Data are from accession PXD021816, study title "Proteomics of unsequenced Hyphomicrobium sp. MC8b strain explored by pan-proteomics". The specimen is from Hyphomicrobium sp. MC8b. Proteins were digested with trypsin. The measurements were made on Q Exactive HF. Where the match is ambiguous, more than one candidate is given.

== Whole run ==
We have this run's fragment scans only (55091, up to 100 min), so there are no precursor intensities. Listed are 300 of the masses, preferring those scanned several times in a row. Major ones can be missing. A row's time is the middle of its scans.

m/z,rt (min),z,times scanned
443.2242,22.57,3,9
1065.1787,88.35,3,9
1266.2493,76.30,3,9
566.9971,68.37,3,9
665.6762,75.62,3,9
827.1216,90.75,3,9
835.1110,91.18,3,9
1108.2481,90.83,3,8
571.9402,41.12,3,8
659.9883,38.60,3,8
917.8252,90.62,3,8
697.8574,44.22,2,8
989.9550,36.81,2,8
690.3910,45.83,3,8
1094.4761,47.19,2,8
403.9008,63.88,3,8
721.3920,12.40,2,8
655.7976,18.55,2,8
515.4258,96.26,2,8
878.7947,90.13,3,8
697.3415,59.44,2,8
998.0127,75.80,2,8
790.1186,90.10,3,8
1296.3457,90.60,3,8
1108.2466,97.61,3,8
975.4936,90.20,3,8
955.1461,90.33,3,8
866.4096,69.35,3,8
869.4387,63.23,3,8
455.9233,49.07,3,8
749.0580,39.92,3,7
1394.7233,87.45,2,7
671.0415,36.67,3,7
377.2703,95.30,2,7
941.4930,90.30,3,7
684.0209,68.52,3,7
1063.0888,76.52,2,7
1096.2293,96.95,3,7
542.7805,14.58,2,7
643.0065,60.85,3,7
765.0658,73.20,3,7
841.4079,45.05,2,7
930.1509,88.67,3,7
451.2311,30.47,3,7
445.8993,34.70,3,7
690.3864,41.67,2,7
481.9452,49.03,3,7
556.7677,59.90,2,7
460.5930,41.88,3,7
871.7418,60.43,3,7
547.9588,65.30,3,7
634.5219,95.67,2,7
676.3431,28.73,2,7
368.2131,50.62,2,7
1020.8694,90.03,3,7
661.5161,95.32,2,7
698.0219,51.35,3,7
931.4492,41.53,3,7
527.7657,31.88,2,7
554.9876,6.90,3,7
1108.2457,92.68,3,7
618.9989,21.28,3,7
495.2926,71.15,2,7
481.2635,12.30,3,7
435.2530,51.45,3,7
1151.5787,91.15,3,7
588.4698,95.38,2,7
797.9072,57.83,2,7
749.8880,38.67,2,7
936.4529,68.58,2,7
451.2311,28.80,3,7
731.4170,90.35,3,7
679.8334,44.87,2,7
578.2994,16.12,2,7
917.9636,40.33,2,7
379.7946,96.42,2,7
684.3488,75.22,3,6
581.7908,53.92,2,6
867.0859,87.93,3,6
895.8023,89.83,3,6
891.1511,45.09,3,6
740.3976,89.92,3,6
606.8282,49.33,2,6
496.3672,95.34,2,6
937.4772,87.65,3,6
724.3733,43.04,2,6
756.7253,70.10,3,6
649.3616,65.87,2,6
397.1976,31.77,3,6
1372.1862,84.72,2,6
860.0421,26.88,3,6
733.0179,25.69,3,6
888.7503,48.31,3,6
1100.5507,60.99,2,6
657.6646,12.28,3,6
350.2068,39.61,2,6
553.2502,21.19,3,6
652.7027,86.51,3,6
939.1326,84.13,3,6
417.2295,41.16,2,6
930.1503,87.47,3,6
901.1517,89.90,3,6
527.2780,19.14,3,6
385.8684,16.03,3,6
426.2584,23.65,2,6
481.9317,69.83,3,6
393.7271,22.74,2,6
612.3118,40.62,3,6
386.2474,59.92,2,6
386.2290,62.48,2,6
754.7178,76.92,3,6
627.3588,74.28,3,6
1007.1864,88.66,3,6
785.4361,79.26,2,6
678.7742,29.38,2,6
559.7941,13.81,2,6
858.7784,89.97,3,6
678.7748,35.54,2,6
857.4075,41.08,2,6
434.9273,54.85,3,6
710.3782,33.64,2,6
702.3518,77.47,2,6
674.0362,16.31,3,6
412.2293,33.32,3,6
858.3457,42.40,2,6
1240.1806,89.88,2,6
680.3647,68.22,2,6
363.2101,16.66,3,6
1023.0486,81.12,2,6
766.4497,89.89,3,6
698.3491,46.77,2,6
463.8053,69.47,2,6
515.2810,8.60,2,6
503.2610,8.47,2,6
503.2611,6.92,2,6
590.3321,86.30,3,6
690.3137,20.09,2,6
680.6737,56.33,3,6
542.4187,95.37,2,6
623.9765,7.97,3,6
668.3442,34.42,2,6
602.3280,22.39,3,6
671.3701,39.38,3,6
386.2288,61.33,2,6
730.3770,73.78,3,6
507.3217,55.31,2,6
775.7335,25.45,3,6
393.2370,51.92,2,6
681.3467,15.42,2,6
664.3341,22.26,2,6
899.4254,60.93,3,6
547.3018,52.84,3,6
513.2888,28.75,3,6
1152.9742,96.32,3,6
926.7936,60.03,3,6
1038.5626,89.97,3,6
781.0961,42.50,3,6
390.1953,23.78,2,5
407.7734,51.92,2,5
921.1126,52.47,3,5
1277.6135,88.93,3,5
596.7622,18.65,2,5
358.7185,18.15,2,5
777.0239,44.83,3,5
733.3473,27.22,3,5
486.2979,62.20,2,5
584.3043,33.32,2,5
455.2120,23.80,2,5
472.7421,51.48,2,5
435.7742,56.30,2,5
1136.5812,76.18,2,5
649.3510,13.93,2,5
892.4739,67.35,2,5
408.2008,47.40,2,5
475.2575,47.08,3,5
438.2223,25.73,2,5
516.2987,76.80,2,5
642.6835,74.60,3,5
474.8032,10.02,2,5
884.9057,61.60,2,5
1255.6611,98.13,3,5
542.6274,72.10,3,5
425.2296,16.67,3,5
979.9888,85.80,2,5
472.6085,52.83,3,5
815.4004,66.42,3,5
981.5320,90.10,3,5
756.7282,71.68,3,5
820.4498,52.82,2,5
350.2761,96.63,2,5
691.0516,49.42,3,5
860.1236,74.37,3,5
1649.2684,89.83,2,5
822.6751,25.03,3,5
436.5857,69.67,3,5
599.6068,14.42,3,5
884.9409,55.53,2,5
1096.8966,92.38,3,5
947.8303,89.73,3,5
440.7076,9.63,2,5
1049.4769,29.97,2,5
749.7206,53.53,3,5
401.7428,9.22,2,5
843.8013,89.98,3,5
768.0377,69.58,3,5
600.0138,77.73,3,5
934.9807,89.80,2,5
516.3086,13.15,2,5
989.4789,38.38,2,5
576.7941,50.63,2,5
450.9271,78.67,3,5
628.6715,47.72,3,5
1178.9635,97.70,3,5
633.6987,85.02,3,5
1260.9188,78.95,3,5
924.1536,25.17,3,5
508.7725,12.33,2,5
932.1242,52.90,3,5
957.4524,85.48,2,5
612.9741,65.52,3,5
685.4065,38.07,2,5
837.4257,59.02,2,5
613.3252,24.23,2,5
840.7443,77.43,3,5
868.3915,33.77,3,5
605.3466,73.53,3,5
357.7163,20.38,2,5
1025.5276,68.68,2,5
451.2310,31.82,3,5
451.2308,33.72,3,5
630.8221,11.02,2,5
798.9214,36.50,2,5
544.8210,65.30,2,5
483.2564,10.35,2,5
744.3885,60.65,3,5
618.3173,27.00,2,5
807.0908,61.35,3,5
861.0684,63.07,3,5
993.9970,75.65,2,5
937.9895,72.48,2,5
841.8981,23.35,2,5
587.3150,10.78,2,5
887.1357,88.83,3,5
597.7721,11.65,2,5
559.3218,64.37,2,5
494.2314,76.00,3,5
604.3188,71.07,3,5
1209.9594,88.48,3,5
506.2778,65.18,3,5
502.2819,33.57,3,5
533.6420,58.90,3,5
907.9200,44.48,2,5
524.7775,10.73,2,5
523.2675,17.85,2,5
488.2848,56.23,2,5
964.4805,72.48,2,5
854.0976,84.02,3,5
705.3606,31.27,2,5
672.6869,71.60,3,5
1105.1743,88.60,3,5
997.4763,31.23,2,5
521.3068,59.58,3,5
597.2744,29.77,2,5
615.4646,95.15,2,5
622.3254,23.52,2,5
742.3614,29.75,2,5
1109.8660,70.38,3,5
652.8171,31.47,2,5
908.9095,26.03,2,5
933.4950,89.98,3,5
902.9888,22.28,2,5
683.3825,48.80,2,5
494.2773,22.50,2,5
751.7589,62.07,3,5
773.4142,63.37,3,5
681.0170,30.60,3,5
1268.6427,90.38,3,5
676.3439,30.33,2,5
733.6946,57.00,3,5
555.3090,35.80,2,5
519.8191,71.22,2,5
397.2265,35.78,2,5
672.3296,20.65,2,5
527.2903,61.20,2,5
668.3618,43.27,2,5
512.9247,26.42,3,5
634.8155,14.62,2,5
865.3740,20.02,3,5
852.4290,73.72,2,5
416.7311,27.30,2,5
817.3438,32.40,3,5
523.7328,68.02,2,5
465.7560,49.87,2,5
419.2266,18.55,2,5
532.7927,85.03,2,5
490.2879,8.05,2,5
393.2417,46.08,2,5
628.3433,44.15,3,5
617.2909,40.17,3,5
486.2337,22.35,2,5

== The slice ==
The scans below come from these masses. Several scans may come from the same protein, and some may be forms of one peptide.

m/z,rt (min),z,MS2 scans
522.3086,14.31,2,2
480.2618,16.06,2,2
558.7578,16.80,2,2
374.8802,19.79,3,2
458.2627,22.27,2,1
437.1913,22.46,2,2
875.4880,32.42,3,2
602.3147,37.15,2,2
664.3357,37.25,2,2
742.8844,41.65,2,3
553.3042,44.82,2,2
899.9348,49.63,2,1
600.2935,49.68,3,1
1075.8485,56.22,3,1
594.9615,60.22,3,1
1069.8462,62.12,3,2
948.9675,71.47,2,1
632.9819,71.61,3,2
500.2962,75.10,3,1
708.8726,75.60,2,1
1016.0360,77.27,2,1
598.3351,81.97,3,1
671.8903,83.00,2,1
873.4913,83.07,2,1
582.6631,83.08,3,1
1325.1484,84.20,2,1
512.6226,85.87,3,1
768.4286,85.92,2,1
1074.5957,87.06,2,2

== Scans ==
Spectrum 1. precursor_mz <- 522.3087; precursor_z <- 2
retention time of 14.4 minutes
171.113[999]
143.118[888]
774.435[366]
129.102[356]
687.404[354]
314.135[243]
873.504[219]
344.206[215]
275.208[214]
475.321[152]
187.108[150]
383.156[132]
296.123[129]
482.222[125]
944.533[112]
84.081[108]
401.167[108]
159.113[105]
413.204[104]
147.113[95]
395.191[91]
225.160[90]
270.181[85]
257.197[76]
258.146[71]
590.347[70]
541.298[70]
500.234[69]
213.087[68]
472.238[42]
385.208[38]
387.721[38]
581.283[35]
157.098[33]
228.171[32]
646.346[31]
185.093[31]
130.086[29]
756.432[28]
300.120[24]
Ions assigned: {"Imm-K-NH3": 84.081, "y1-H2O": 129.102, "y1-NH3": 130.086, "a2": 143.118, "y1": 147.113, "int(SP-CO)": 157.098, "int(VS-CO)": 159.113, "b2": 171.113, "int(SP)": 185.093, "int(VS)": 187.108, "int(PD)": 213.087, "int(VK)": 228.171, "y2-H2O": 257.197, "int(AVS)": 258.146, "b3": 270.181, "y2": 275.208, "int(PDT-H2O)": 296.123, "int(SPD)": 300.120, "int(PDT)": 314.135, "y6²⁺": 344.206, "y7²⁺": 387.721, "int(SPDT)": 401.167, "int(PDTV)": 413.204, "y4": 475.321, "int(PDTVK)": 541.298, "y5": 590.347, "y6": 687.404, "y7-H2O": 756.432, "y7": 774.435, "y8": 873.504, "y9": 944.533}
Proposed peptide: VAVSPDTVKK - 99%
From: NAD(P) transhydrogenase subunit alpha part 1 (SAMN04488557_0613, A0A1I7MWR2, Hyphomicrobium facile)

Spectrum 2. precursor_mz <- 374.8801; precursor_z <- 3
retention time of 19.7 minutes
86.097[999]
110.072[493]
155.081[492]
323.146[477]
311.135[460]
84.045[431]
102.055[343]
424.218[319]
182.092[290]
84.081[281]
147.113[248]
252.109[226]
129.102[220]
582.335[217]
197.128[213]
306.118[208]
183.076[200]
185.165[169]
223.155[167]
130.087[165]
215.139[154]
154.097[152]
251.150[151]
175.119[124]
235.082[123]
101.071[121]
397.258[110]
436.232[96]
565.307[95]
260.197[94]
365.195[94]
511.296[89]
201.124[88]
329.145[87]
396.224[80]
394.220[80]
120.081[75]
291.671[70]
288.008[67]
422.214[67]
Ions assigned: {"Imm-E-H2O": 84.045, "Imm-K-NH3": 84.081, "Imm-L/I": 86.097, "a1": 101.071, "Imm-E": 102.055, "Imm-H": 110.072, "y1-H2O": 129.102, "y1-NH3": 130.087, "y1": 147.113, "b2-H2O": 182.092, "b2-NH3": 183.076, "y5²⁺": 291.671, "b3-H2O": 311.135, "b3": 329.145, "int(QHV)": 365.195, "b4-H2O": 424.218, "int(VAQH)": 436.232, "y4": 511.296, "y5-NH3": 565.307, "y5": 582.335}
Proposed peptide: QAELVAQHVK - 90%
From: a variant or close relative of NAD(P) transhydrogenase subunit alpha part 1 (SAMN04488557_0613, A0A1I7MWR2, Hyphomicrobium facile)

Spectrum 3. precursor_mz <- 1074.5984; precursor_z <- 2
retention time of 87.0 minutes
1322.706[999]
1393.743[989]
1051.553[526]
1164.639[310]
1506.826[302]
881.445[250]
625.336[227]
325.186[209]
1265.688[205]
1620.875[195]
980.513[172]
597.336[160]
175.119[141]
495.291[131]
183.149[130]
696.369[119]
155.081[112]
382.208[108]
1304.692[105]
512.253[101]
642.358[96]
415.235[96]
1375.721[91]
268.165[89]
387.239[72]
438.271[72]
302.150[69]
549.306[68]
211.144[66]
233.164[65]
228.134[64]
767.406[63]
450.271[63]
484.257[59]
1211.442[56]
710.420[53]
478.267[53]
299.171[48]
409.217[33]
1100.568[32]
Ions assigned: {"int(GP)": 155.081, "y1": 175.119, "int(PL-CO)": 183.149, "int(PL)": 211.144, "int(LN)": 228.134, "a2": 233.164, "int(GPL)": 268.165, "int(NLA)": 299.171, "int(FGP)": 302.150, "int(PLN)": 325.186, "int(GPLN)": 382.208, "a4": 387.239, "y3": 409.217, "b4": 415.235, "int(PLNL)": 438.271, "b6-NH3": 625.336, "b6": 642.358, "y6": 696.369, "y7": 767.406, "y8": 881.445, "y9": 980.513, "y10": 1051.553, "y11": 1164.639, "y12": 1265.688, "y13-H2O": 1304.692, "y13": 1322.706, "y14-H2O": 1375.721, "y14": 1393.743, "y15": 1506.826, "y16": 1620.875}
Proposed peptide: IFGPLNLAGTIAVNASSLYAR - 99%
From: NAD(P) transhydrogenase subunit alpha part 1 (SAMN04488557_0613, A0A1I7MWR2, Hyphomicrobium facile)

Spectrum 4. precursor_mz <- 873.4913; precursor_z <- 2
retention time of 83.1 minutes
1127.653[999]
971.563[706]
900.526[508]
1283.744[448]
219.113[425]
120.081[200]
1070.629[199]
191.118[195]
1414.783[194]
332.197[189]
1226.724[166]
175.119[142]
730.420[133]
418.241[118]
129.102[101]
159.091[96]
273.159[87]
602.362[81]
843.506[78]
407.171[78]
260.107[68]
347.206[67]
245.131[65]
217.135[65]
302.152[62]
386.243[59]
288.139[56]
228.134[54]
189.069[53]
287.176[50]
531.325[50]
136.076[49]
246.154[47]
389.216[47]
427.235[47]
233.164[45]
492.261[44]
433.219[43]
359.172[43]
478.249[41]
Ions assigned: {"Imm-F": 120.081, "y1": 175.119, "int(MG)": 189.069, "a2": 191.118, "int(IM-CO)": 217.135, "b2": 219.113, "int(GVA)": 228.134, "int(IM)": 245.131, "y2": 246.154, "int(MGV)": 288.139, "int(IMG)": 302.152, "b3": 332.197, "y3": 347.206, "y4": 418.241, "y5": 531.325, "y6": 602.362, "y7": 730.420, "y8": 843.506, "y9": 900.526, "y10": 971.563, "y11": 1070.629, "y12": 1127.653, "y13": 1226.724, "y14": 1283.744, "y15": 1414.783}
Proposed peptide: AFIMGVGVAGLQAIATAR - 99%
From: NAD(P) transhydrogenase subunit alpha part 1 (SAMN04488557_0613, A0A1I7MWR2, Hyphomicrobium facile)

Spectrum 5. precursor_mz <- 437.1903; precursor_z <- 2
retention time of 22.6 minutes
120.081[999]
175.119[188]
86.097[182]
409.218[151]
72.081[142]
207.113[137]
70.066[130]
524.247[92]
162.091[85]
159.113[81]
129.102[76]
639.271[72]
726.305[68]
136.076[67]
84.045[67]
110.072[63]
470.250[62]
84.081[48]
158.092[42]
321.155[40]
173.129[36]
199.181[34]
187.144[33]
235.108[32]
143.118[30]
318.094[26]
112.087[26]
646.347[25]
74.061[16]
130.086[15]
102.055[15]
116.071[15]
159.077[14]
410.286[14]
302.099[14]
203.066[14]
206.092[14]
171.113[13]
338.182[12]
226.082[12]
Ions assigned: {"Imm-R-NH3": 112.087, "Imm-F": 120.081, "Imm-Y": 136.076, "y1-NH3": 158.092, "y1": 175.119, "int(SD)": 203.066, "a2": 207.113, "b2": 235.108, "int(DDA)": 302.099, "int(SDD)": 318.094, "y2-NH3": 321.155, "y2": 338.182, "y3": 409.218, "y4": 524.247, "y5": 639.271, "y6": 726.305}
Proposed peptide: FSDDAYR - 99%
From: NAD(P) transhydrogenase subunit alpha part 1 (SAMN04488557_0613, A0A1I7MWR2, Hyphomicrobium facile)

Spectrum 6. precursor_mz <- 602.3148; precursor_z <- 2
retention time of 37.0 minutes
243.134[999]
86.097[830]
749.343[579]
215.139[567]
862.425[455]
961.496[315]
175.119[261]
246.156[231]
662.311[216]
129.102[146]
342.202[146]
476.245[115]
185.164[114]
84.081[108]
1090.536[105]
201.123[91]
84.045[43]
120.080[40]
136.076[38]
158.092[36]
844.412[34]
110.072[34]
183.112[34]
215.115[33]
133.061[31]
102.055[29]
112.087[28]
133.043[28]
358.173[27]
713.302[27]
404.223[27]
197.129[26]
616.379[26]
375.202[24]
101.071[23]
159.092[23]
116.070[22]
Ions assigned: no ion series assigned
Proposed peptide: no reliable match

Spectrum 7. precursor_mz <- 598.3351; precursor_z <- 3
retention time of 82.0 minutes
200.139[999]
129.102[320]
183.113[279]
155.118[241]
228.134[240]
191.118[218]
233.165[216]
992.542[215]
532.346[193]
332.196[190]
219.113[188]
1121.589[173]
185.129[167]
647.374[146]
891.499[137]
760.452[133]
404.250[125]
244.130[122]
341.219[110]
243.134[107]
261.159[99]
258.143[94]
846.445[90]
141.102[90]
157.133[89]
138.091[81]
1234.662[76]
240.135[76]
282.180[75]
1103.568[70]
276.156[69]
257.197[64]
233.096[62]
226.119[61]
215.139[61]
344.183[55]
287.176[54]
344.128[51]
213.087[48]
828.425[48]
Ions assigned: no ion series assigned
Proposed peptide: no peptide assigned

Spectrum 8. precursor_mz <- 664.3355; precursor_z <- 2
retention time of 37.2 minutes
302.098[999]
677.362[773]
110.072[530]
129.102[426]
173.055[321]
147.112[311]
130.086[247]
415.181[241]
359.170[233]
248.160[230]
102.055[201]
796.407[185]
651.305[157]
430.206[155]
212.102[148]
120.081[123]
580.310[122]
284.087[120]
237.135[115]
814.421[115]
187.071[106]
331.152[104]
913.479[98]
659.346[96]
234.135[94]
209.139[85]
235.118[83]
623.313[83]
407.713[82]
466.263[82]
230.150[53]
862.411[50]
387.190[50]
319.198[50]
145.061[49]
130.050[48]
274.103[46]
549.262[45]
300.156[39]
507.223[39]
Ions assigned: {"Imm-H": 110.072, "Imm-F": 120.081, "y1-H2O": 129.102, "y1-NH3": 130.086, "a2": 145.061, "y1": 147.112, "b2": 173.055, "int(GQ[Deamidated])": 187.071, "int(VH-CO)": 209.139, "int(PN)": 212.102, "y2-H2O": 230.150, "int(HP)": 235.118, "int(VH)": 237.135, "y2": 248.160, "a3": 274.103, "b3-H2O": 284.087, "int(GQ[Deamidated]L)": 300.156, "b3": 302.098, "y3": 319.198, "int(PNF)": 359.170, "a4": 387.190, "y7²⁺": 407.713, "b4": 415.181, "int(PNFA)": 430.206, "y4": 466.263, "y5": 580.310, "a6": 623.313, "b6": 651.305, "y6-H2O": 659.346, "y6": 677.362, "y7-H2O": 796.407, "y7": 814.421, "b8": 862.411, "y8": 913.479}
Proposed peptide: DGQ[Deamidated]LVHPNFATK - 99%
From: NAD(P) transhydrogenase subunit alpha part 1 (SAMN04488557_0613, A0A1I7MWR2, Hyphomicrobium facile)

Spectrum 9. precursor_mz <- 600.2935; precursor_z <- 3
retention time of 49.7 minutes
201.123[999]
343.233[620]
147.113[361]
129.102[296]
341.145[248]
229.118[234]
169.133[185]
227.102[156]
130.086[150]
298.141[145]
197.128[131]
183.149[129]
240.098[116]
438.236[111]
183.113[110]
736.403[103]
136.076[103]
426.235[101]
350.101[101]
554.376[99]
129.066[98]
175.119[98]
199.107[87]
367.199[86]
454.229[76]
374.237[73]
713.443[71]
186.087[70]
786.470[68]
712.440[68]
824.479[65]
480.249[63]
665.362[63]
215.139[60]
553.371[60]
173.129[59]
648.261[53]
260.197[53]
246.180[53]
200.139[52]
Ions assigned: {"y1-H2O": 129.102, "y1-NH3": 130.086, "Imm-Y": 136.076, "y1": 147.113, "y3": 367.199, "y4": 438.236, "b6": 648.261, "y6": 665.362, "y7": 736.403}
Proposed peptide: AQSM[Oxidation]DVLSSQANLAGYK - 90%
From: NAD(P) transhydrogenase subunit alpha part 1 (SAMN04488557_0613, A0A1I7MWR2, Hyphomicrobium facile)

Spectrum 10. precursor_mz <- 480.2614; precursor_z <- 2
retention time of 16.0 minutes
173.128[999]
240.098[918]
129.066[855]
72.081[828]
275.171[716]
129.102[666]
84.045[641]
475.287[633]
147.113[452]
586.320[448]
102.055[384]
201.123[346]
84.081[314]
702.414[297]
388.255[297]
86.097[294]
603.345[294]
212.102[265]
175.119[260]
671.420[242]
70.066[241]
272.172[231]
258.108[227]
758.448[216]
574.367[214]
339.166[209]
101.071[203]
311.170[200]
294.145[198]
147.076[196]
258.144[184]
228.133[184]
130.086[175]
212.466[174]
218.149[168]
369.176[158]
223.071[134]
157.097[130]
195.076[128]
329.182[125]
Ions assigned: {"Imm-V": 72.081, "Imm-E-H2O": 84.045, "Imm-K-NH3": 84.081, "Imm-L/I": 86.097, "Imm-Q": 101.071, "a1": 102.055, "int(GA)": 129.066, "y1-H2O": 129.102, "y1-NH3": 130.086, "y1": 147.113, "y2-NH3": 201.123, "y2": 218.149, "int(QV)": 228.133, "b2-H2O": 240.098, "b2": 258.108, "y3-NH3": 258.144, "y3": 275.171, "a3": 329.182, "b3-H2O": 339.166, "y4": 388.255, "y5": 475.287, "y6-NH3": 586.320, "y6": 603.345, "y7": 702.414}
Proposed peptide: EQVQSLGAK - 99%
From: NAD(P) transhydrogenase subunit alpha part 1 (SAMN04488557_0613, A0A1I7MWR2, Hyphomicrobium facile)

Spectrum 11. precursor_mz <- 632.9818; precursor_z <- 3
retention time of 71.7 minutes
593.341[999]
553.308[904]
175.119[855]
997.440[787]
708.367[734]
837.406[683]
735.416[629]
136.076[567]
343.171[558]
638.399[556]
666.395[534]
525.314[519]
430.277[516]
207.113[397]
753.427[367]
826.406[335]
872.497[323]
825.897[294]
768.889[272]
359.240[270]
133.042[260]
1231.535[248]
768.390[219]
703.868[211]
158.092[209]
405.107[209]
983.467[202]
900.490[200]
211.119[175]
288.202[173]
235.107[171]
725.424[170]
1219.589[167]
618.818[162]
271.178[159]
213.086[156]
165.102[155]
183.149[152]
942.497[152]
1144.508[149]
Ions assigned: {"Imm-C(cam)": 133.042, "Imm-Y": 136.076, "y1-NH3": 158.092, "y1": 175.119, "int(SF-CO)": 207.113, "b2-NH3": 211.119, "int(DP)": 213.086, "int(SF)": 235.107, "y2-NH3": 271.178, "y2": 288.202, "b3": 343.171, "y3": 359.240, "int(C[Carbamidomethyl]ED)": 405.107, "y4": 430.277, "a5": 525.314, "b5": 553.308, "y5": 593.341, "a6": 638.399, "b6": 666.395, "y6": 708.367, "a7": 725.424, "b7-H2O": 735.416, "b7": 753.427, "y7": 837.406, "a8": 872.497, "b8": 900.490, "y8": 997.440, "y9": 1144.508, "y10": 1231.535}
Proposed peptide: ARDPLISFC[Carbamidomethyl]EDYAALR - 50%; else ARDPLLSFC[Carbamidomethyl]EDYAALR - 50%
Leucine and isoleucine cannot be told apart here.
From: Exopolyphosphatase / guanosine-5'-triphosphate,3'-diphosphate pyrophosphatase (SAMN04488557_2819, A0A1I7NQD6, Hyphomicrobium facile)

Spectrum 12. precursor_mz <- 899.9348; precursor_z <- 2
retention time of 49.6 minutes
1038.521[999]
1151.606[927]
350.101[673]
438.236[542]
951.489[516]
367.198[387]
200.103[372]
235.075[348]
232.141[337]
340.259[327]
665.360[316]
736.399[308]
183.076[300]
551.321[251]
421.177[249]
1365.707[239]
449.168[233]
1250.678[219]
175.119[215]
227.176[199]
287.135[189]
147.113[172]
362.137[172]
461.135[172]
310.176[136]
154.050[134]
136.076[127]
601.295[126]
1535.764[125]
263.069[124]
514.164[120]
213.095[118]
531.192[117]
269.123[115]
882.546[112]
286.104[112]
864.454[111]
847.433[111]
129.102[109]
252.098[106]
Same neutral mass as scan 9, in a different charge state and at about the same time. Shared peaks include scan 9's y1, y3, y4, y6 and y7.
Ions assigned: {"y1-H2O": 129.102, "Imm-Y": 136.076, "y1": 147.113, "b2-NH3": 183.076, "b2": 200.103, "int(SM[Oxidation])": 235.075, "int(M[Oxidation]D)": 263.069, "b3-H2O": 269.123, "b3": 287.135, "y2": 310.176, "int(SM[Oxidation]D)": 350.101, "int(M[Oxidation]DV)": 362.137, "y3": 367.198, "y4": 438.236, "int(SM[Oxidation]DV)": 449.168, "b5-H2O": 531.192, "y5": 551.321, "y6": 665.360, "y7": 736.399, "y8-NH3": 847.433, "y8": 864.454, "y9": 951.489, "y10": 1038.521, "y11": 1151.606, "y12": 1250.678, "y13": 1365.707, "y15-CH4SO": 1535.764}
Proposed peptide: AQSM[Oxidation]DVLSSQANLAGYK - 99%
From: NAD(P) transhydrogenase subunit alpha part 1 (SAMN04488557_0613, A0A1I7MWR2, Hyphomicrobium facile)

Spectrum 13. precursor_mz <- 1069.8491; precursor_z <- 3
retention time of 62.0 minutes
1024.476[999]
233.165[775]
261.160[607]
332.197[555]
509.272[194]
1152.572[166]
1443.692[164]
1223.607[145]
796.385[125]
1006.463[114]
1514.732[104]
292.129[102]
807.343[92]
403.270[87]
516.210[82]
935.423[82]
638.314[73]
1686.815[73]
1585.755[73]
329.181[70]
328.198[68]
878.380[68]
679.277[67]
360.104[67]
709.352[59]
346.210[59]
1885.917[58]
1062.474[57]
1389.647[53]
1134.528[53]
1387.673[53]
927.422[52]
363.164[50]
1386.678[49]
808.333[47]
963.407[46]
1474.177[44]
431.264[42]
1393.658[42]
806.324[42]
Ions assigned: {"a2": 233.165, "b2": 261.160, "int(YQ)": 292.129, "y3-H2O": 328.198, "y3-NH3": 329.181, "b3": 332.197, "y3": 346.210, "int(EDD)": 360.104, "int(YQA)": 363.164, "a4": 403.270, "b4": 431.264, "y4": 509.272, "int(PMSAE)": 516.210, "y5": 638.314, "int(PMSAEY)": 679.277, "y6": 709.352, "y7": 796.385, "y8": 927.422, "y9-H2O": 1006.463, "y9": 1024.476, "y10": 1152.572, "y11": 1223.607, "y12": 1386.678, "y12 13C": 1387.673, "b12": 1393.658, "y13": 1443.692, "y14": 1514.732, "y15": 1585.755, "y16": 1686.815, "y18": 1885.917}
Proposed peptide: FIAVEDDEFKQAQTAAGYAKPMSAEYQAK - 99%
From: a variant or close relative of NAD(P) transhydrogenase subunit alpha part 1 (SAMN04488557_0613, A0A1I7MWR2, Hyphomicrobium facile)

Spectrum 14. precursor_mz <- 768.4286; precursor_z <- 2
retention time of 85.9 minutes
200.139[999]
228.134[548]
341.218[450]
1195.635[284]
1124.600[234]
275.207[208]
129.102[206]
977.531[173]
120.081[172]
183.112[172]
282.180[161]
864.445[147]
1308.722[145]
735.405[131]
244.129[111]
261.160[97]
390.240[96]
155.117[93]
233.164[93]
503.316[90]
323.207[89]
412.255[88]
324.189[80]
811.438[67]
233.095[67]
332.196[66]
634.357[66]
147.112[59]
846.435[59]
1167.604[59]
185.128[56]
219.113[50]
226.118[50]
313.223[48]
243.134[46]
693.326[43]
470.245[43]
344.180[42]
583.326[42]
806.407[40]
Ions assigned: no ion series assigned
Proposed peptide: no peptide assigned

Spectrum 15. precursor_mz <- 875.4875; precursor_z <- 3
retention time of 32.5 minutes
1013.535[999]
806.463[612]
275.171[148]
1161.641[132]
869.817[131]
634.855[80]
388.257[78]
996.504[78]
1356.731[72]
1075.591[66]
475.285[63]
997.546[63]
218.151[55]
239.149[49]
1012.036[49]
Relative to scan 10, the neutral mass is about 1664.93 Da heavier. Recurring here: scan 10's y2, y3, y4 and y5.
Ions assigned: {"y2": 218.151, "y3": 275.171, "y4": 388.257, "y5": 475.285, "b12²⁺": 634.855, "y15²⁺": 806.463, "precursor-NH3³⁺": 869.817, "b10-NH3": 996.504, "b10": 1013.535, "b20²⁺": 1075.591, "y13": 1356.731}
Proposed peptide: RLGAQVTATDVRPATKEQVQSLGAK - 90%
From: NAD(P) transhydrogenase subunit alpha part 1 (SAMN04488557_0613, A0A1I7MWR2, Hyphomicrobium facile)

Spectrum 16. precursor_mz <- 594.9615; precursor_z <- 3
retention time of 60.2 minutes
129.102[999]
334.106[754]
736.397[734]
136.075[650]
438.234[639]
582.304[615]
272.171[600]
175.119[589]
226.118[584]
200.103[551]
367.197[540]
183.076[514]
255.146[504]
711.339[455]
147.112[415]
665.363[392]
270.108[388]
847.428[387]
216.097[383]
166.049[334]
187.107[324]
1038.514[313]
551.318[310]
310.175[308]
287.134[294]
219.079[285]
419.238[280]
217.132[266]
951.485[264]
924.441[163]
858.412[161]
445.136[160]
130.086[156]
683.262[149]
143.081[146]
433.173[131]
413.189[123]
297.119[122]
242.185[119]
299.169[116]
Compared with scan 12, the neutral mass is about 15.99 Da lighter. Recurring here: that scan's y2, y3, y4, y5, y6, y7, y9 and y10.
Ions assigned: {"y1-H2O": 129.102, "y1-NH3": 130.086, "Imm-Y": 136.075, "y1": 147.112, "b2-NH3": 183.076, "b2": 200.103, "int(QS)": 216.097, "int(SM)": 219.079, "b3-NH3": 270.108, "b3": 287.134, "int(ANL)": 299.169, "y2": 310.175, "int(SMD)": 334.106, "y3": 367.197, "int(SMDV)": 433.173, "y4": 438.234, "y5": 551.318, "y6": 665.363, "y7": 736.397, "y8-NH3": 847.428, "y9": 951.485, "y10": 1038.514}
Proposed peptide: AQSMDVLSSQANLAGYK - 99%
From: NAD(P) transhydrogenase subunit alpha part 1 (SAMN04488557_0613, A0A1I7MWR2, Hyphomicrobium facile)

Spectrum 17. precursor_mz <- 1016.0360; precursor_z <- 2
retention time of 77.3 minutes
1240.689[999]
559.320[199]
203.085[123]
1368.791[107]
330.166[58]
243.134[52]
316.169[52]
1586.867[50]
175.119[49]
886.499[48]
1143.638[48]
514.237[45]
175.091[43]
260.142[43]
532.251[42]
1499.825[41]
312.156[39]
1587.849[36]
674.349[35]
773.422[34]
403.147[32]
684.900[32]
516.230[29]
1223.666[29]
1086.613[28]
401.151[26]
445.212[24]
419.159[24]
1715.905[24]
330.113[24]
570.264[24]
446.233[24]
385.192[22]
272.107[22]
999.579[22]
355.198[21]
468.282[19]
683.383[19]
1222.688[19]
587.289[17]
Ions assigned: no ion series assigned
Proposed peptide: unassigned

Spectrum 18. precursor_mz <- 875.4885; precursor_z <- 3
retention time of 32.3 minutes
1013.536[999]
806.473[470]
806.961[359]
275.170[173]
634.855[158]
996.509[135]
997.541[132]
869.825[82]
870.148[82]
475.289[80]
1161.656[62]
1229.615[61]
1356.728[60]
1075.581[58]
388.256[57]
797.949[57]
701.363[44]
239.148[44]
The same precursor as scan 15 and at about the same time. The peaks in common include scan 15's b10, b12²⁺, b20²⁺, y3, y4, y5, y13 and y15²⁺.
Ions assigned: {"y3": 275.170, "y4": 388.256, "y5": 475.289, "b12²⁺": 634.855, "y15-NH3²⁺": 797.949, "y15²⁺": 806.473, "precursor-NH3³⁺": 869.825, "b10-NH3": 996.509, "b10": 1013.536, "b20²⁺": 1075.581, "y13": 1356.728}
Proposed peptide: RLGAQVTATDVRPATKEQVQSLGAK - 60%
From: NAD(P) transhydrogenase subunit alpha part 1 (SAMN04488557_0613, A0A1I7MWR2, Hyphomicrobium facile), if the peptide is right

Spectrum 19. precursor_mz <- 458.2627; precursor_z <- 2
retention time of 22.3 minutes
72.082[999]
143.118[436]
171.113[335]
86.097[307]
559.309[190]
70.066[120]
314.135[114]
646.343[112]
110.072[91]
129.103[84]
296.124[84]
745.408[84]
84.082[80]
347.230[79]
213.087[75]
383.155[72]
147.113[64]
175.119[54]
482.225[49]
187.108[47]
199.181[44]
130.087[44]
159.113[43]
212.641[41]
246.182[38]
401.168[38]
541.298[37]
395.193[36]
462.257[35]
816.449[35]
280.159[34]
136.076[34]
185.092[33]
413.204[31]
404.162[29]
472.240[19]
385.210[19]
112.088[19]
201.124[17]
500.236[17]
Compared with scan 1, the neutral mass is about 128.09 Da lighter. The peaks in common include that scan's b2 and y1. Shifted by that mass, divided by the ion's charge: that scan's y4 to 347.230 (y3 here), y5 to 462.257 (y4 here), y6 to 559.309 (y5 here), y6²⁺ to 280.159 (y5²⁺ here), y7 to 646.343 (y6 here).
Ions assigned: {"Imm-P": 70.066, "Imm-V": 72.082, "Imm-K-NH3": 84.082, "y1-H2O": 129.103, "y1-NH3": 130.087, "a2": 143.118, "y1": 147.113, "int(VS-CO)": 159.113, "b2": 171.113, "int(SP)": 185.092, "int(VS)": 187.108, "int(TV)": 201.124, "int(PD)": 213.087, "y2": 246.182, "y5²⁺": 280.159, "int(PDT-H2O)": 296.124, "int(PDT)": 314.135, "y3": 347.230, "int(SPDT)": 401.168, "int(PDTV)": 413.204, "y4": 462.257, "y5-H2O": 541.298, "y5": 559.309, "y6": 646.343, "y7": 745.408, "y8": 816.449}
Proposed peptide: VAVSPDTVK - 99%
From: NAD(P) transhydrogenase subunit alpha part 1 (SAMN04488557_0613, A0A1I7MWR2, Hyphomicrobium facile)

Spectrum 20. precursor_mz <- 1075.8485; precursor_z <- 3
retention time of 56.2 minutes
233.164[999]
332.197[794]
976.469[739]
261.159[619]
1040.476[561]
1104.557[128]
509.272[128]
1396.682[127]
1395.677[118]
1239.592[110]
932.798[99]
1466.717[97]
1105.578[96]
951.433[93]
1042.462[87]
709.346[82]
Ions assigned: {"a2": 233.164, "b2": 261.159, "b3": 332.197, "y4": 509.272, "y6": 709.346, "y9-CH4SO": 976.469, "y9": 1040.476, "y11": 1239.592, "y14-CH4SO": 1466.717}
Proposed peptide: FIAVEDDEFKQAQTAAGYAKPM[Oxidation]SAEYQAK isolated at M+2 - 50%; else FIAVEDDEFKQAQTAAGYAKP[Oxidation]MSAEYQAK isolated at M+2 - 10%
Same sequence; the site is what is uncertain.
From: a variant or close relative of NAD(P) transhydrogenase subunit alpha part 1 (SAMN04488557_0613, A0A1I7MWR2, Hyphomicrobium facile), if the peptide is right

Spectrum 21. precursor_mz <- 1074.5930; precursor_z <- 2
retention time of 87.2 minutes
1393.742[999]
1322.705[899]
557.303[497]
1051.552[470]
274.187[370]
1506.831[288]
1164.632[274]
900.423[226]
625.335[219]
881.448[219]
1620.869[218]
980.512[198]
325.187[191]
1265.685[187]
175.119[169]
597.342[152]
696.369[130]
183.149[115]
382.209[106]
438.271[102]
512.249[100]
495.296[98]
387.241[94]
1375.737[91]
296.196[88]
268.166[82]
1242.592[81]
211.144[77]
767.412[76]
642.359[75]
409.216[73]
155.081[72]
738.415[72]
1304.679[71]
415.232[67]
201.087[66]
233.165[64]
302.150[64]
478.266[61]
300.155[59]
The same precursor as scan 3 and at about the same time. Recurring here: scan 3's y9, y10, y11, y12, y13, y14, y15 and y16.
Ions assigned: {"int(GP)": 155.081, "y1": 175.119, "int(PL-CO)": 183.149, "int(PL)": 211.144, "a2": 233.165, "int(GPL)": 268.166, "int(FGP)": 302.150, "int(PLN)": 325.187, "int(GPLN)": 382.209, "a4": 387.241, "y3": 409.216, "b4": 415.232, "int(PLNL)": 438.271, "b6-NH3": 625.335, "b6": 642.359, "y6": 696.369, "b7-NH3": 738.415, "y7": 767.412, "y8": 881.448, "y9": 980.512, "y10": 1051.552, "y11": 1164.632, "y12": 1265.685, "y13-H2O": 1304.679, "y13": 1322.705, "y14-H2O": 1375.737, "y14": 1393.742, "y15": 1506.831, "y16": 1620.869}
Proposed peptide: IFGPLNLAGTIAVNASSLYAR - 99%
From: NAD(P) transhydrogenase subunit alpha part 1 (SAMN04488557_0613, A0A1I7MWR2, Hyphomicrobium facile)

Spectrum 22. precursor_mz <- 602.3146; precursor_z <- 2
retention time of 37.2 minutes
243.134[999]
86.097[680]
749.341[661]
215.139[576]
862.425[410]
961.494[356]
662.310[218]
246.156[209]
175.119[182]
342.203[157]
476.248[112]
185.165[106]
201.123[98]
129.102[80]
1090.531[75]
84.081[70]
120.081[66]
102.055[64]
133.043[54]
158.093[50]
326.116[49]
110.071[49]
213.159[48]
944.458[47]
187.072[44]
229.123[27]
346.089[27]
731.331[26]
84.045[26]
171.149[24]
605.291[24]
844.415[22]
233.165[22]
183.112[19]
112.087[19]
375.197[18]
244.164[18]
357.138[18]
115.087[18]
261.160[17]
Ions assigned: no ion series assigned
Proposed peptide: no reliable match

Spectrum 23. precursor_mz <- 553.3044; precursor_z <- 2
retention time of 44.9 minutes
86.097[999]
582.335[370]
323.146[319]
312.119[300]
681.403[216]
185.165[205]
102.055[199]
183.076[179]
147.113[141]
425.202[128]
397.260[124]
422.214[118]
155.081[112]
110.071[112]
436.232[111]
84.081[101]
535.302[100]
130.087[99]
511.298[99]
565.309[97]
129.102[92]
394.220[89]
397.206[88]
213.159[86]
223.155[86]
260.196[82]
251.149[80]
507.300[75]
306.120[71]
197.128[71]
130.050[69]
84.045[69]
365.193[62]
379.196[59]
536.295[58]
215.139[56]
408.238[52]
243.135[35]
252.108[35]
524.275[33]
Compared with scan 2, the neutral mass is about 17.02 Da lighter. Recurring here: scan 2's y1, y4 and y5. Shifted by that mass: scan 2's b3 to 312.119.
Ions assigned: {"a1": 84.045, "Imm-K-NH3": 84.081, "Imm-L/I": 86.097, "Imm-E": 102.055, "Imm-H": 110.071, "y1-H2O": 129.102, "y1-NH3": 130.087, "y1": 147.113, "a2": 155.081, "b2": 183.076, "int(LV-CO)": 185.165, "int(LV)": 213.159, "int(EL-CO)": 215.139, "int(EL)": 243.135, "b3": 312.119, "int(QHV)": 365.193, "a4": 397.206, "b4": 425.202, "int(VAQH)": 436.232, "y4": 511.298, "b5": 524.275, "y5-NH3": 565.309, "y5": 582.335, "y6": 681.403}
Proposed peptide: [Gln->pyro-Glu]-QAELVAQHVK - 99%
From: a variant or close relative of NAD(P) transhydrogenase subunit alpha part 1 (SAMN04488557_0613, A0A1I7MWR2, Hyphomicrobium facile)

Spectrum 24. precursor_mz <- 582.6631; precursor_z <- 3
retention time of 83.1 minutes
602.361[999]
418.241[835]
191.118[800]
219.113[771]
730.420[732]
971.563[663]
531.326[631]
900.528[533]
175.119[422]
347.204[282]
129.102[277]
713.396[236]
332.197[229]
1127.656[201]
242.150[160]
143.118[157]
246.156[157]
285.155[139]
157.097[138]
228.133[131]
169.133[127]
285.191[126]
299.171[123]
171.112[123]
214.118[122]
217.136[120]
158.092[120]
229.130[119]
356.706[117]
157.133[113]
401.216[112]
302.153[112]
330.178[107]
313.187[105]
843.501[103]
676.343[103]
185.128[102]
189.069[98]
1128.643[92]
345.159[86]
The same neutral mass as scan 4, in a different charge state and at about the same time. The peaks in common include that scan's y4, y5, y6, y7, y8, y9, y10 and y12.
Ions assigned: {"int(GV-CO)": 129.102, "int(VA-CO)": 143.118, "int(GV)": 157.097, "int(AI-CO)": 157.133, "y1-NH3": 158.092, "int(VA)": 171.112, "y1": 175.119, "int(AI)": 185.128, "int(MG)": 189.069, "a2": 191.118, "int(GVG)": 214.118, "b2": 219.113, "int(GVA)": 228.133, "y2-NH3": 229.130, "int(LQ)": 242.150, "y2": 246.156, "int(GVAG)": 285.155, "int(GLQ)": 299.171, "int(IMG)": 302.153, "int(LQA)": 313.187, "y3-NH3": 330.178, "b3": 332.197, "int(MGVG)": 345.159, "y3": 347.204, "y7-H2O²⁺": 356.706, "y4-NH3": 401.216, "y4": 418.241, "y5": 531.326, "y6": 602.361, "b7": 676.343, "y7-NH3": 713.396, "y7": 730.420, "y8": 843.501, "y9": 900.528, "y10": 971.563, "y12": 1127.656}
Proposed peptide: AFIMGVGVAGLQAIATAR - 99%
From: NAD(P) transhydrogenase subunit alpha part 1 (SAMN04488557_0613, A0A1I7MWR2, Hyphomicrobium facile)

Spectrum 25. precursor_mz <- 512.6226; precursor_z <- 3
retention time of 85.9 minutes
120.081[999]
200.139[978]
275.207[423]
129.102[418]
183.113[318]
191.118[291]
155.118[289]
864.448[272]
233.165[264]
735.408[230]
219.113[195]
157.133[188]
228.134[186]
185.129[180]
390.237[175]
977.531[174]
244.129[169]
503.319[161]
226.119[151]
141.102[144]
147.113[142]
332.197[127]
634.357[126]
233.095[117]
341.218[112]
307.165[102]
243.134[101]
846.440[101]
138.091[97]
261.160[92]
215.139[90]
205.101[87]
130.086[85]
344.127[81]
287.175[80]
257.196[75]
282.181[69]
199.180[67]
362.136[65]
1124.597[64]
Ions assigned: no ion series assigned
Proposed peptide: unidentified

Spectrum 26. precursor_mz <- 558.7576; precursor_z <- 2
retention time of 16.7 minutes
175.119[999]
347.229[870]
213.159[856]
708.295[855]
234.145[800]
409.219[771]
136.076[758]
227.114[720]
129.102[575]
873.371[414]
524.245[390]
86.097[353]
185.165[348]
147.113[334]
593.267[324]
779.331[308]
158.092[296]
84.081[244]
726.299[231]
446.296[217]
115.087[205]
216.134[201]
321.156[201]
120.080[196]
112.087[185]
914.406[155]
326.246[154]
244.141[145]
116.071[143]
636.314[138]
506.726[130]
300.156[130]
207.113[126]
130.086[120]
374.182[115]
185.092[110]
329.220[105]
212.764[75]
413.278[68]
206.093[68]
Compared with scan 5, this peptide measures about 243.13 Da heavier. The peaks in common include scan 5's y1, y3, y4 and y6.
Ions assigned: {"Imm-R-NH3": 112.087, "Imm-F": 120.080, "Imm-Y": 136.076, "y1-NH3": 158.092, "y1": 175.119, "b2-NH3": 227.114, "b2": 244.141, "y2-NH3": 321.156, "b3-NH3": 374.182, "y3": 409.219, "y8-NH3²⁺": 506.726, "y4": 524.245, "b5": 593.267, "b6": 708.295, "y6": 726.299, "b7": 779.331, "y7": 873.371}
Proposed peptide: SRFSDDAYR - 99%
From: NAD(P) transhydrogenase subunit alpha part 1 (SAMN04488557_0613, A0A1I7MWR2, Hyphomicrobium facile)

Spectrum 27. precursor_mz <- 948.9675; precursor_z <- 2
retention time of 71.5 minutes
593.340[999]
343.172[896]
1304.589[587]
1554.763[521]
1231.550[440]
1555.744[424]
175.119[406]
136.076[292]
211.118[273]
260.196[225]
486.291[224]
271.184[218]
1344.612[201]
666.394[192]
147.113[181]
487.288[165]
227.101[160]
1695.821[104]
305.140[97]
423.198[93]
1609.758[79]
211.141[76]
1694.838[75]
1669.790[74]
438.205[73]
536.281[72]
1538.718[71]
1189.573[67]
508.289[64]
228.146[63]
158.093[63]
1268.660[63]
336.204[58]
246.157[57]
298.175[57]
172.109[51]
Ions assigned: {"Imm-Y": 136.076, "y1-NH3": 158.093, "y1": 175.119, "b2-NH3": 211.118, "b2": 228.146, "b3": 343.172, "b4-NH3": 423.198, "b5-NH3": 536.281, "y5": 593.340, "b6": 666.394, "b10": 1189.573, "y10": 1231.550, "b11": 1304.589, "y11": 1344.612, "b13": 1538.718, "y13": 1554.763, "y14": 1669.790}
Proposed peptide: ARDPLISFC[Carbamidomethyl]EDYAALR - 50%; else ARDPLLSFC[Carbamidomethyl]EDYAALR - 50%
Leucine and isoleucine cannot be told apart here.
From: Exopolyphosphatase / guanosine-5'-triphosphate,3'-diphosphate pyrophosphatase (SAMN04488557_2819, A0A1I7NQD6, Hyphomicrobium facile)

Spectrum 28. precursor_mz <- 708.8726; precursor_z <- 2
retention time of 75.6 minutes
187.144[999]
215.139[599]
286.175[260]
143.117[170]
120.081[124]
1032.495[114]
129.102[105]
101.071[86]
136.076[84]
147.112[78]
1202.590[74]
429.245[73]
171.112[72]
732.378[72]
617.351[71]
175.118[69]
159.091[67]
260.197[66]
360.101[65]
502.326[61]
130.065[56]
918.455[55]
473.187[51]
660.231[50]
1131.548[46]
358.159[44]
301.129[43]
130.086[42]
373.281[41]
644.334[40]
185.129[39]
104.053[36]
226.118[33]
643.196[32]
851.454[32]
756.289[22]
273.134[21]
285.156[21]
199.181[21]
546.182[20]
Ions assigned: {"y1-H2O": 129.102, "y1-NH3": 130.086, "int(AV-CO)": 143.117, "y1": 147.112, "Imm-W": 159.091, "int(AV)": 171.112, "int(LA)": 185.129, "a2": 187.144, "b2": 215.139, "y2": 260.197, "int(NW-CO)": 273.134, "int(AVN)": 285.156, "b3": 286.175, "int(NW)": 301.129, "int(DEL)": 358.159, "int(DDE)": 360.101, "y3": 373.281, "int(DDEL)": 473.187, "y4": 502.326, "int(WDDE)": 546.182, "y5": 617.351, "y6": 732.378, "y7": 918.455, "y8": 1032.495, "y10": 1202.590}
Proposed peptide: TLAVNWDDELIK - 99%
From: NAD(P) transhydrogenase subunit alpha part 1 (SAMN04488557_0613, A0A1I7MWR2, Hyphomicrobium facile)

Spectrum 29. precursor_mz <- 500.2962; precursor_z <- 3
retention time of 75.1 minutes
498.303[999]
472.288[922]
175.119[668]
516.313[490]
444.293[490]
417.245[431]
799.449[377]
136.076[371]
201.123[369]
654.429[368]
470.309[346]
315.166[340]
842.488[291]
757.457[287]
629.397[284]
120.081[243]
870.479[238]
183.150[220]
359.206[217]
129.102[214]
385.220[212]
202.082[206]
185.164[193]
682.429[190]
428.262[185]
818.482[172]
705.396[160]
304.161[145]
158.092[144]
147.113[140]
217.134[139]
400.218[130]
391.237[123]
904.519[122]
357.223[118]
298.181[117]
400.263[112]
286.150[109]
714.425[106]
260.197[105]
Ions assigned: {"Imm-F": 120.081, "y1-NH3": 158.092, "y1": 175.119, "b2": 286.150, "b5²⁺": 298.181, "y2": 304.161, "a3": 357.223, "b3": 385.220, "y3-NH3": 400.218, "y3": 417.245, "a4": 470.309, "b4": 498.303, "y4": 516.313, "y5": 629.397, "y6-H2O": 682.429, "y7": 757.457, "b7": 799.449, "a8": 842.488, "b8": 870.479, "y8": 904.519}
Proposed peptide: REVLPFGALVLER - 99%
From: Exopolyphosphatase / guanosine-5'-triphosphate,3'-diphosphate pyrophosphatase (SAMN04488557_2819, A0A1I7NQD6, Hyphomicrobium facile)
Likely interfering peptide: RTTIPILSNIMLK (3+, m/z 500.64): y1 147.113, y2 260.197, b3 359.206, y3 391.237, b4 472.288, y6 705.396, y7 818.482

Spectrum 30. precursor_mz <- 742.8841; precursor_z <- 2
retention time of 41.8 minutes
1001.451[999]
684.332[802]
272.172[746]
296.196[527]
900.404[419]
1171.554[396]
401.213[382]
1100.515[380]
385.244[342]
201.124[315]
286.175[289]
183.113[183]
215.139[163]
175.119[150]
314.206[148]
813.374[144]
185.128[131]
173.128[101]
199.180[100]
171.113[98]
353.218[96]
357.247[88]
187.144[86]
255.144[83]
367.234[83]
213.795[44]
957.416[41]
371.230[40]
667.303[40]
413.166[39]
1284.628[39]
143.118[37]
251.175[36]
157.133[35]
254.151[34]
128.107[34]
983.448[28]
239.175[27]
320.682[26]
Ions assigned: {"int(AV-CO)": 143.118, "int(IA-CO)": 157.133, "int(AV)": 171.113, "a2": 173.128, "y1": 175.119, "b2-H2O": 183.113, "int(IA)": 185.128, "int(TI-CO)": 187.144, "b2": 201.124, "int(TI)": 215.139, "y2-NH3": 255.144, "y2": 272.172, "int(TIA)": 286.175, "b3-H2O": 296.196, "b3": 314.206, "a4": 357.247, "b4-H2O": 367.234, "b4": 385.244, "y3": 401.213, "int(EPAD)": 413.166, "y6-NH3": 667.303, "y6": 684.332, "y7": 813.374, "y8": 900.404, "y9-H2O": 983.448, "y9": 1001.451, "y10": 1100.515, "y11": 1171.554, "y12": 1284.628}
Proposed peptide: VTIAVTSEPADEPR - 99%
From: NAD(P) transhydrogenase subunit alpha part 1 (SAMN04488557_0613, A0A1I7MWR2, Hyphomicrobium facile)

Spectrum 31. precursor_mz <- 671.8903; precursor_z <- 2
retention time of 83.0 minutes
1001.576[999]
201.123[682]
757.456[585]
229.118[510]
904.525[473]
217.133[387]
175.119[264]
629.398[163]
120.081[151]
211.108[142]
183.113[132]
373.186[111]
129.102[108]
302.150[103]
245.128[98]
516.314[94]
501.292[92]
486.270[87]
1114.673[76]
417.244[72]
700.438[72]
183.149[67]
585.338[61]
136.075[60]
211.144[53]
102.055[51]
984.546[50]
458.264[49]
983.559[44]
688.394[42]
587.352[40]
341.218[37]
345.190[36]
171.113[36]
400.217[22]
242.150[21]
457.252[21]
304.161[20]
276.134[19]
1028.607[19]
Relative to scan 29, the neutral mass is about 156.10 Da lighter. Recurring here: scan 29's y1, y2, y3, y4, y5, y7 and y8. Shifted by that mass: scan 29's b3 to 229.118 (b2 here).
Ions assigned: {"a1": 102.055, "Imm-F": 120.081, "y1": 175.119, "int(LP-CO)": 183.149, "a2": 201.123, "b2-H2O": 211.108, "int(LP)": 211.144, "int(PF-CO)": 217.133, "b2": 229.118, "int(GAL)": 242.150, "int(PF)": 245.128, "int(FGA)": 276.134, "int(PFG)": 302.150, "y2": 304.161, "int(GALV)": 341.218, "int(PFGA)": 373.186, "y3-NH3": 400.217, "y3": 417.244, "int(PFGAL)": 486.270, "y9²⁺": 501.292, "y4": 516.314, "int(PFGALV)": 585.338, "y5": 629.398, "y6": 700.438, "y7": 757.456, "y8": 904.525, "y9-H2O": 983.559, "y9-NH3": 984.546, "y9": 1001.576}
Proposed peptide: EVLPFGALVLER - 99%
From: Exopolyphosphatase / guanosine-5'-triphosphate,3'-diphosphate pyrophosphatase (SAMN04488557_2819, A0A1I7NQD6, Hyphomicrobium facile)

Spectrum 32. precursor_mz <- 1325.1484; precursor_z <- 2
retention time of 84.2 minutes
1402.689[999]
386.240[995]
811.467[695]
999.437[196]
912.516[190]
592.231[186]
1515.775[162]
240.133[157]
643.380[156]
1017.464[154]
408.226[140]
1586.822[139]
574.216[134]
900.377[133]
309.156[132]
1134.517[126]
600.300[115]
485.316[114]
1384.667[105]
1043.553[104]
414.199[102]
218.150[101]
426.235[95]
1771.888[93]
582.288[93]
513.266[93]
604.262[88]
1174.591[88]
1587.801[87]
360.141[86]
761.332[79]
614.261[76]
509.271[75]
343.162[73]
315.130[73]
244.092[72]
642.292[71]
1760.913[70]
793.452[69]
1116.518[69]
Ions assigned: {"y2": 218.150, "int(PAA)": 240.133, "int(DGA)": 244.092, "int(DGAA)": 315.130, "int(VDGA)": 343.162, "int(PMM)": 360.141, "y4": 386.240, "int(PAGTV)": 426.235, "b6": 513.266, "int(PMMMT)": 592.231, "y7": 643.380, "y9-H2O": 793.452, "y9": 811.467, "y10": 912.516, "y11": 1043.553, "b12-H2O": 1116.518, "b12": 1134.517, "y12": 1174.591, "y14-H2O": 1384.667, "y14": 1402.689, "y15": 1515.775, "y16": 1586.822, "y18": 1771.888}
Proposed peptide: AVVDGAAM[Oxidation]FGQALPMMMTPAGTVPAAK - 99%
From: a variant or close relative of NAD(P) transhydrogenase subunit alpha part 1 (SAMN04488557_0613, A0A1I7MWR2, Hyphomicrobium facile)

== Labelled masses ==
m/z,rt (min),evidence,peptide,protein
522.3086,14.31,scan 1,VAVSPDTVKK,NAD(P) transhydrogenase subunit alpha part 1 (A0A1I7MWR2)
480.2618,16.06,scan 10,EQVQSLGAK,NAD(P) transhydrogenase subunit alpha part 1 (A0A1I7MWR2)
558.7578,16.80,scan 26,SRFSDDAYR,NAD(P) transhydrogenase subunit alpha part 1 (A0A1I7MWR2)
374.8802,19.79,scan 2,QAELVAQHVK,a variant or close relative of NAD(P) transhydrogenase subunit alpha part 1 (A0A1I7MWR2)
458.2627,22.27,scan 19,VAVSPDTVK,NAD(P) transhydrogenase subunit alpha part 1 (A0A1I7MWR2)
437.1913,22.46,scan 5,FSDDAYR,NAD(P) transhydrogenase subunit alpha part 1 (A0A1I7MWR2)
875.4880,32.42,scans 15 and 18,RLGAQVTATDVRPATKEQVQSLGAK,NAD(P) transhydrogenase subunit alpha part 1 (A0A1I7MWR2)
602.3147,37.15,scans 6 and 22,unassigned,-
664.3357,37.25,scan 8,DGQ[Deamidated]LVHPNFATK,NAD(P) transhydrogenase subunit alpha part 1 (A0A1I7MWR2)
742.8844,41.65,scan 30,VTIAVTSEPADEPR,NAD(P) transhydrogenase subunit alpha part 1 (A0A1I7MWR2)
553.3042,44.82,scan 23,[Gln->pyro-Glu]-QAELVAQHVK,a variant or close relative of NAD(P) transhydrogenase subunit alpha part 1 (A0A1I7MWR2)
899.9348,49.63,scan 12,AQSM[Oxidation]DVLSSQANLAGYK,NAD(P) transhydrogenase subunit alpha part 1 (A0A1I7MWR2)
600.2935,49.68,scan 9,AQSM[Oxidation]DVLSSQANLAGYK,NAD(P) transhydrogenase subunit alpha part 1 (A0A1I7MWR2)
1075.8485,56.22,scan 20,FIAVEDDEFKQAQTAAGYAKPM[Oxidation]SAEYQAK isolated at M+2 (only a guess),"a variant or close relative of NAD(P) transhydrogenase subunit alpha part 1 (A0A1I7MWR2), if the peptide is right"
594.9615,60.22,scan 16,AQSMDVLSSQANLAGYK,NAD(P) transhydrogenase subunit alpha part 1 (A0A1I7MWR2)
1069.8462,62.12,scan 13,FIAVEDDEFKQAQTAAGYAKPMSAEYQAK,a variant or close relative of NAD(P) transhydrogenase subunit alpha part 1 (A0A1I7MWR2)
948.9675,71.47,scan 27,ARDPLISFC[Carbamidomethyl]EDYAALR (I or L uncertain),"Exopolyphosphatase / guanosine-5'-triphosphate,3'-diphosphate pyrophosphatase (A0A1I7NQD6)"
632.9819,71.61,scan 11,ARDPLISFC[Carbamidomethyl]EDYAALR (I or L uncertain),"Exopolyphosphatase / guanosine-5'-triphosphate,3'-diphosphate pyrophosphatase (A0A1I7NQD6)"
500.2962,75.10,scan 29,REVLPFGALVLER,"Exopolyphosphatase / guanosine-5'-triphosphate,3'-diphosphate pyrophosphatase (A0A1I7NQD6)"
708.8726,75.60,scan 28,TLAVNWDDELIK,NAD(P) transhydrogenase subunit alpha part 1 (A0A1I7MWR2)
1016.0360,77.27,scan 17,unassigned,-
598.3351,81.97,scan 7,unassigned,-
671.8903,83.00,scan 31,EVLPFGALVLER,"Exopolyphosphatase / guanosine-5'-triphosphate,3'-diphosphate pyrophosphatase (A0A1I7NQD6)"
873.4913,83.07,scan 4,AFIMGVGVAGLQAIATAR,NAD(P) transhydrogenase subunit alpha part 1 (A0A1I7MWR2)
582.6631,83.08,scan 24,AFIMGVGVAGLQAIATAR,NAD(P) transhydrogenase subunit alpha part 1 (A0A1I7MWR2)
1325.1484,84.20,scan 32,AVVDGAAM[Oxidation]FGQALPMMMTPAGTVPAAK,a variant or close relative of NAD(P) transhydrogenase subunit alpha part 1 (A0A1I7MWR2)
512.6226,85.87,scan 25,unassigned,-
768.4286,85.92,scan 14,unassigned,-
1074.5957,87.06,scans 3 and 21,IFGPLNLAGTIAVNASSLYAR,NAD(P) transhydrogenase subunit alpha part 1 (A0A1I7MWR2)

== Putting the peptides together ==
- Scans 1, 2, 3, 4, 5, 8, 9, 10, 12, 13, 15, 16, 19, 21, 23, 24, 26, 28, 30 and 32: 15 peptides of NAD(P) transhydrogenase subunit alpha part 1 (SAMN04488557_0613, A0A1I7MWR2, Hyphomicrobium facile) or of its close relatives. Scans 18 and 20 may belong here too.
- Scans 11, 27, 29 and 31: 3 peptides of Exopolyphosphatase / guanosine-5'-triphosphate,3'-diphosphate pyrophosphatase (SAMN04488557_2819, A0A1I7NQD6, Hyphomicrobium facile). These scans cover residues 273-285 and 317-332 of its 512 residues.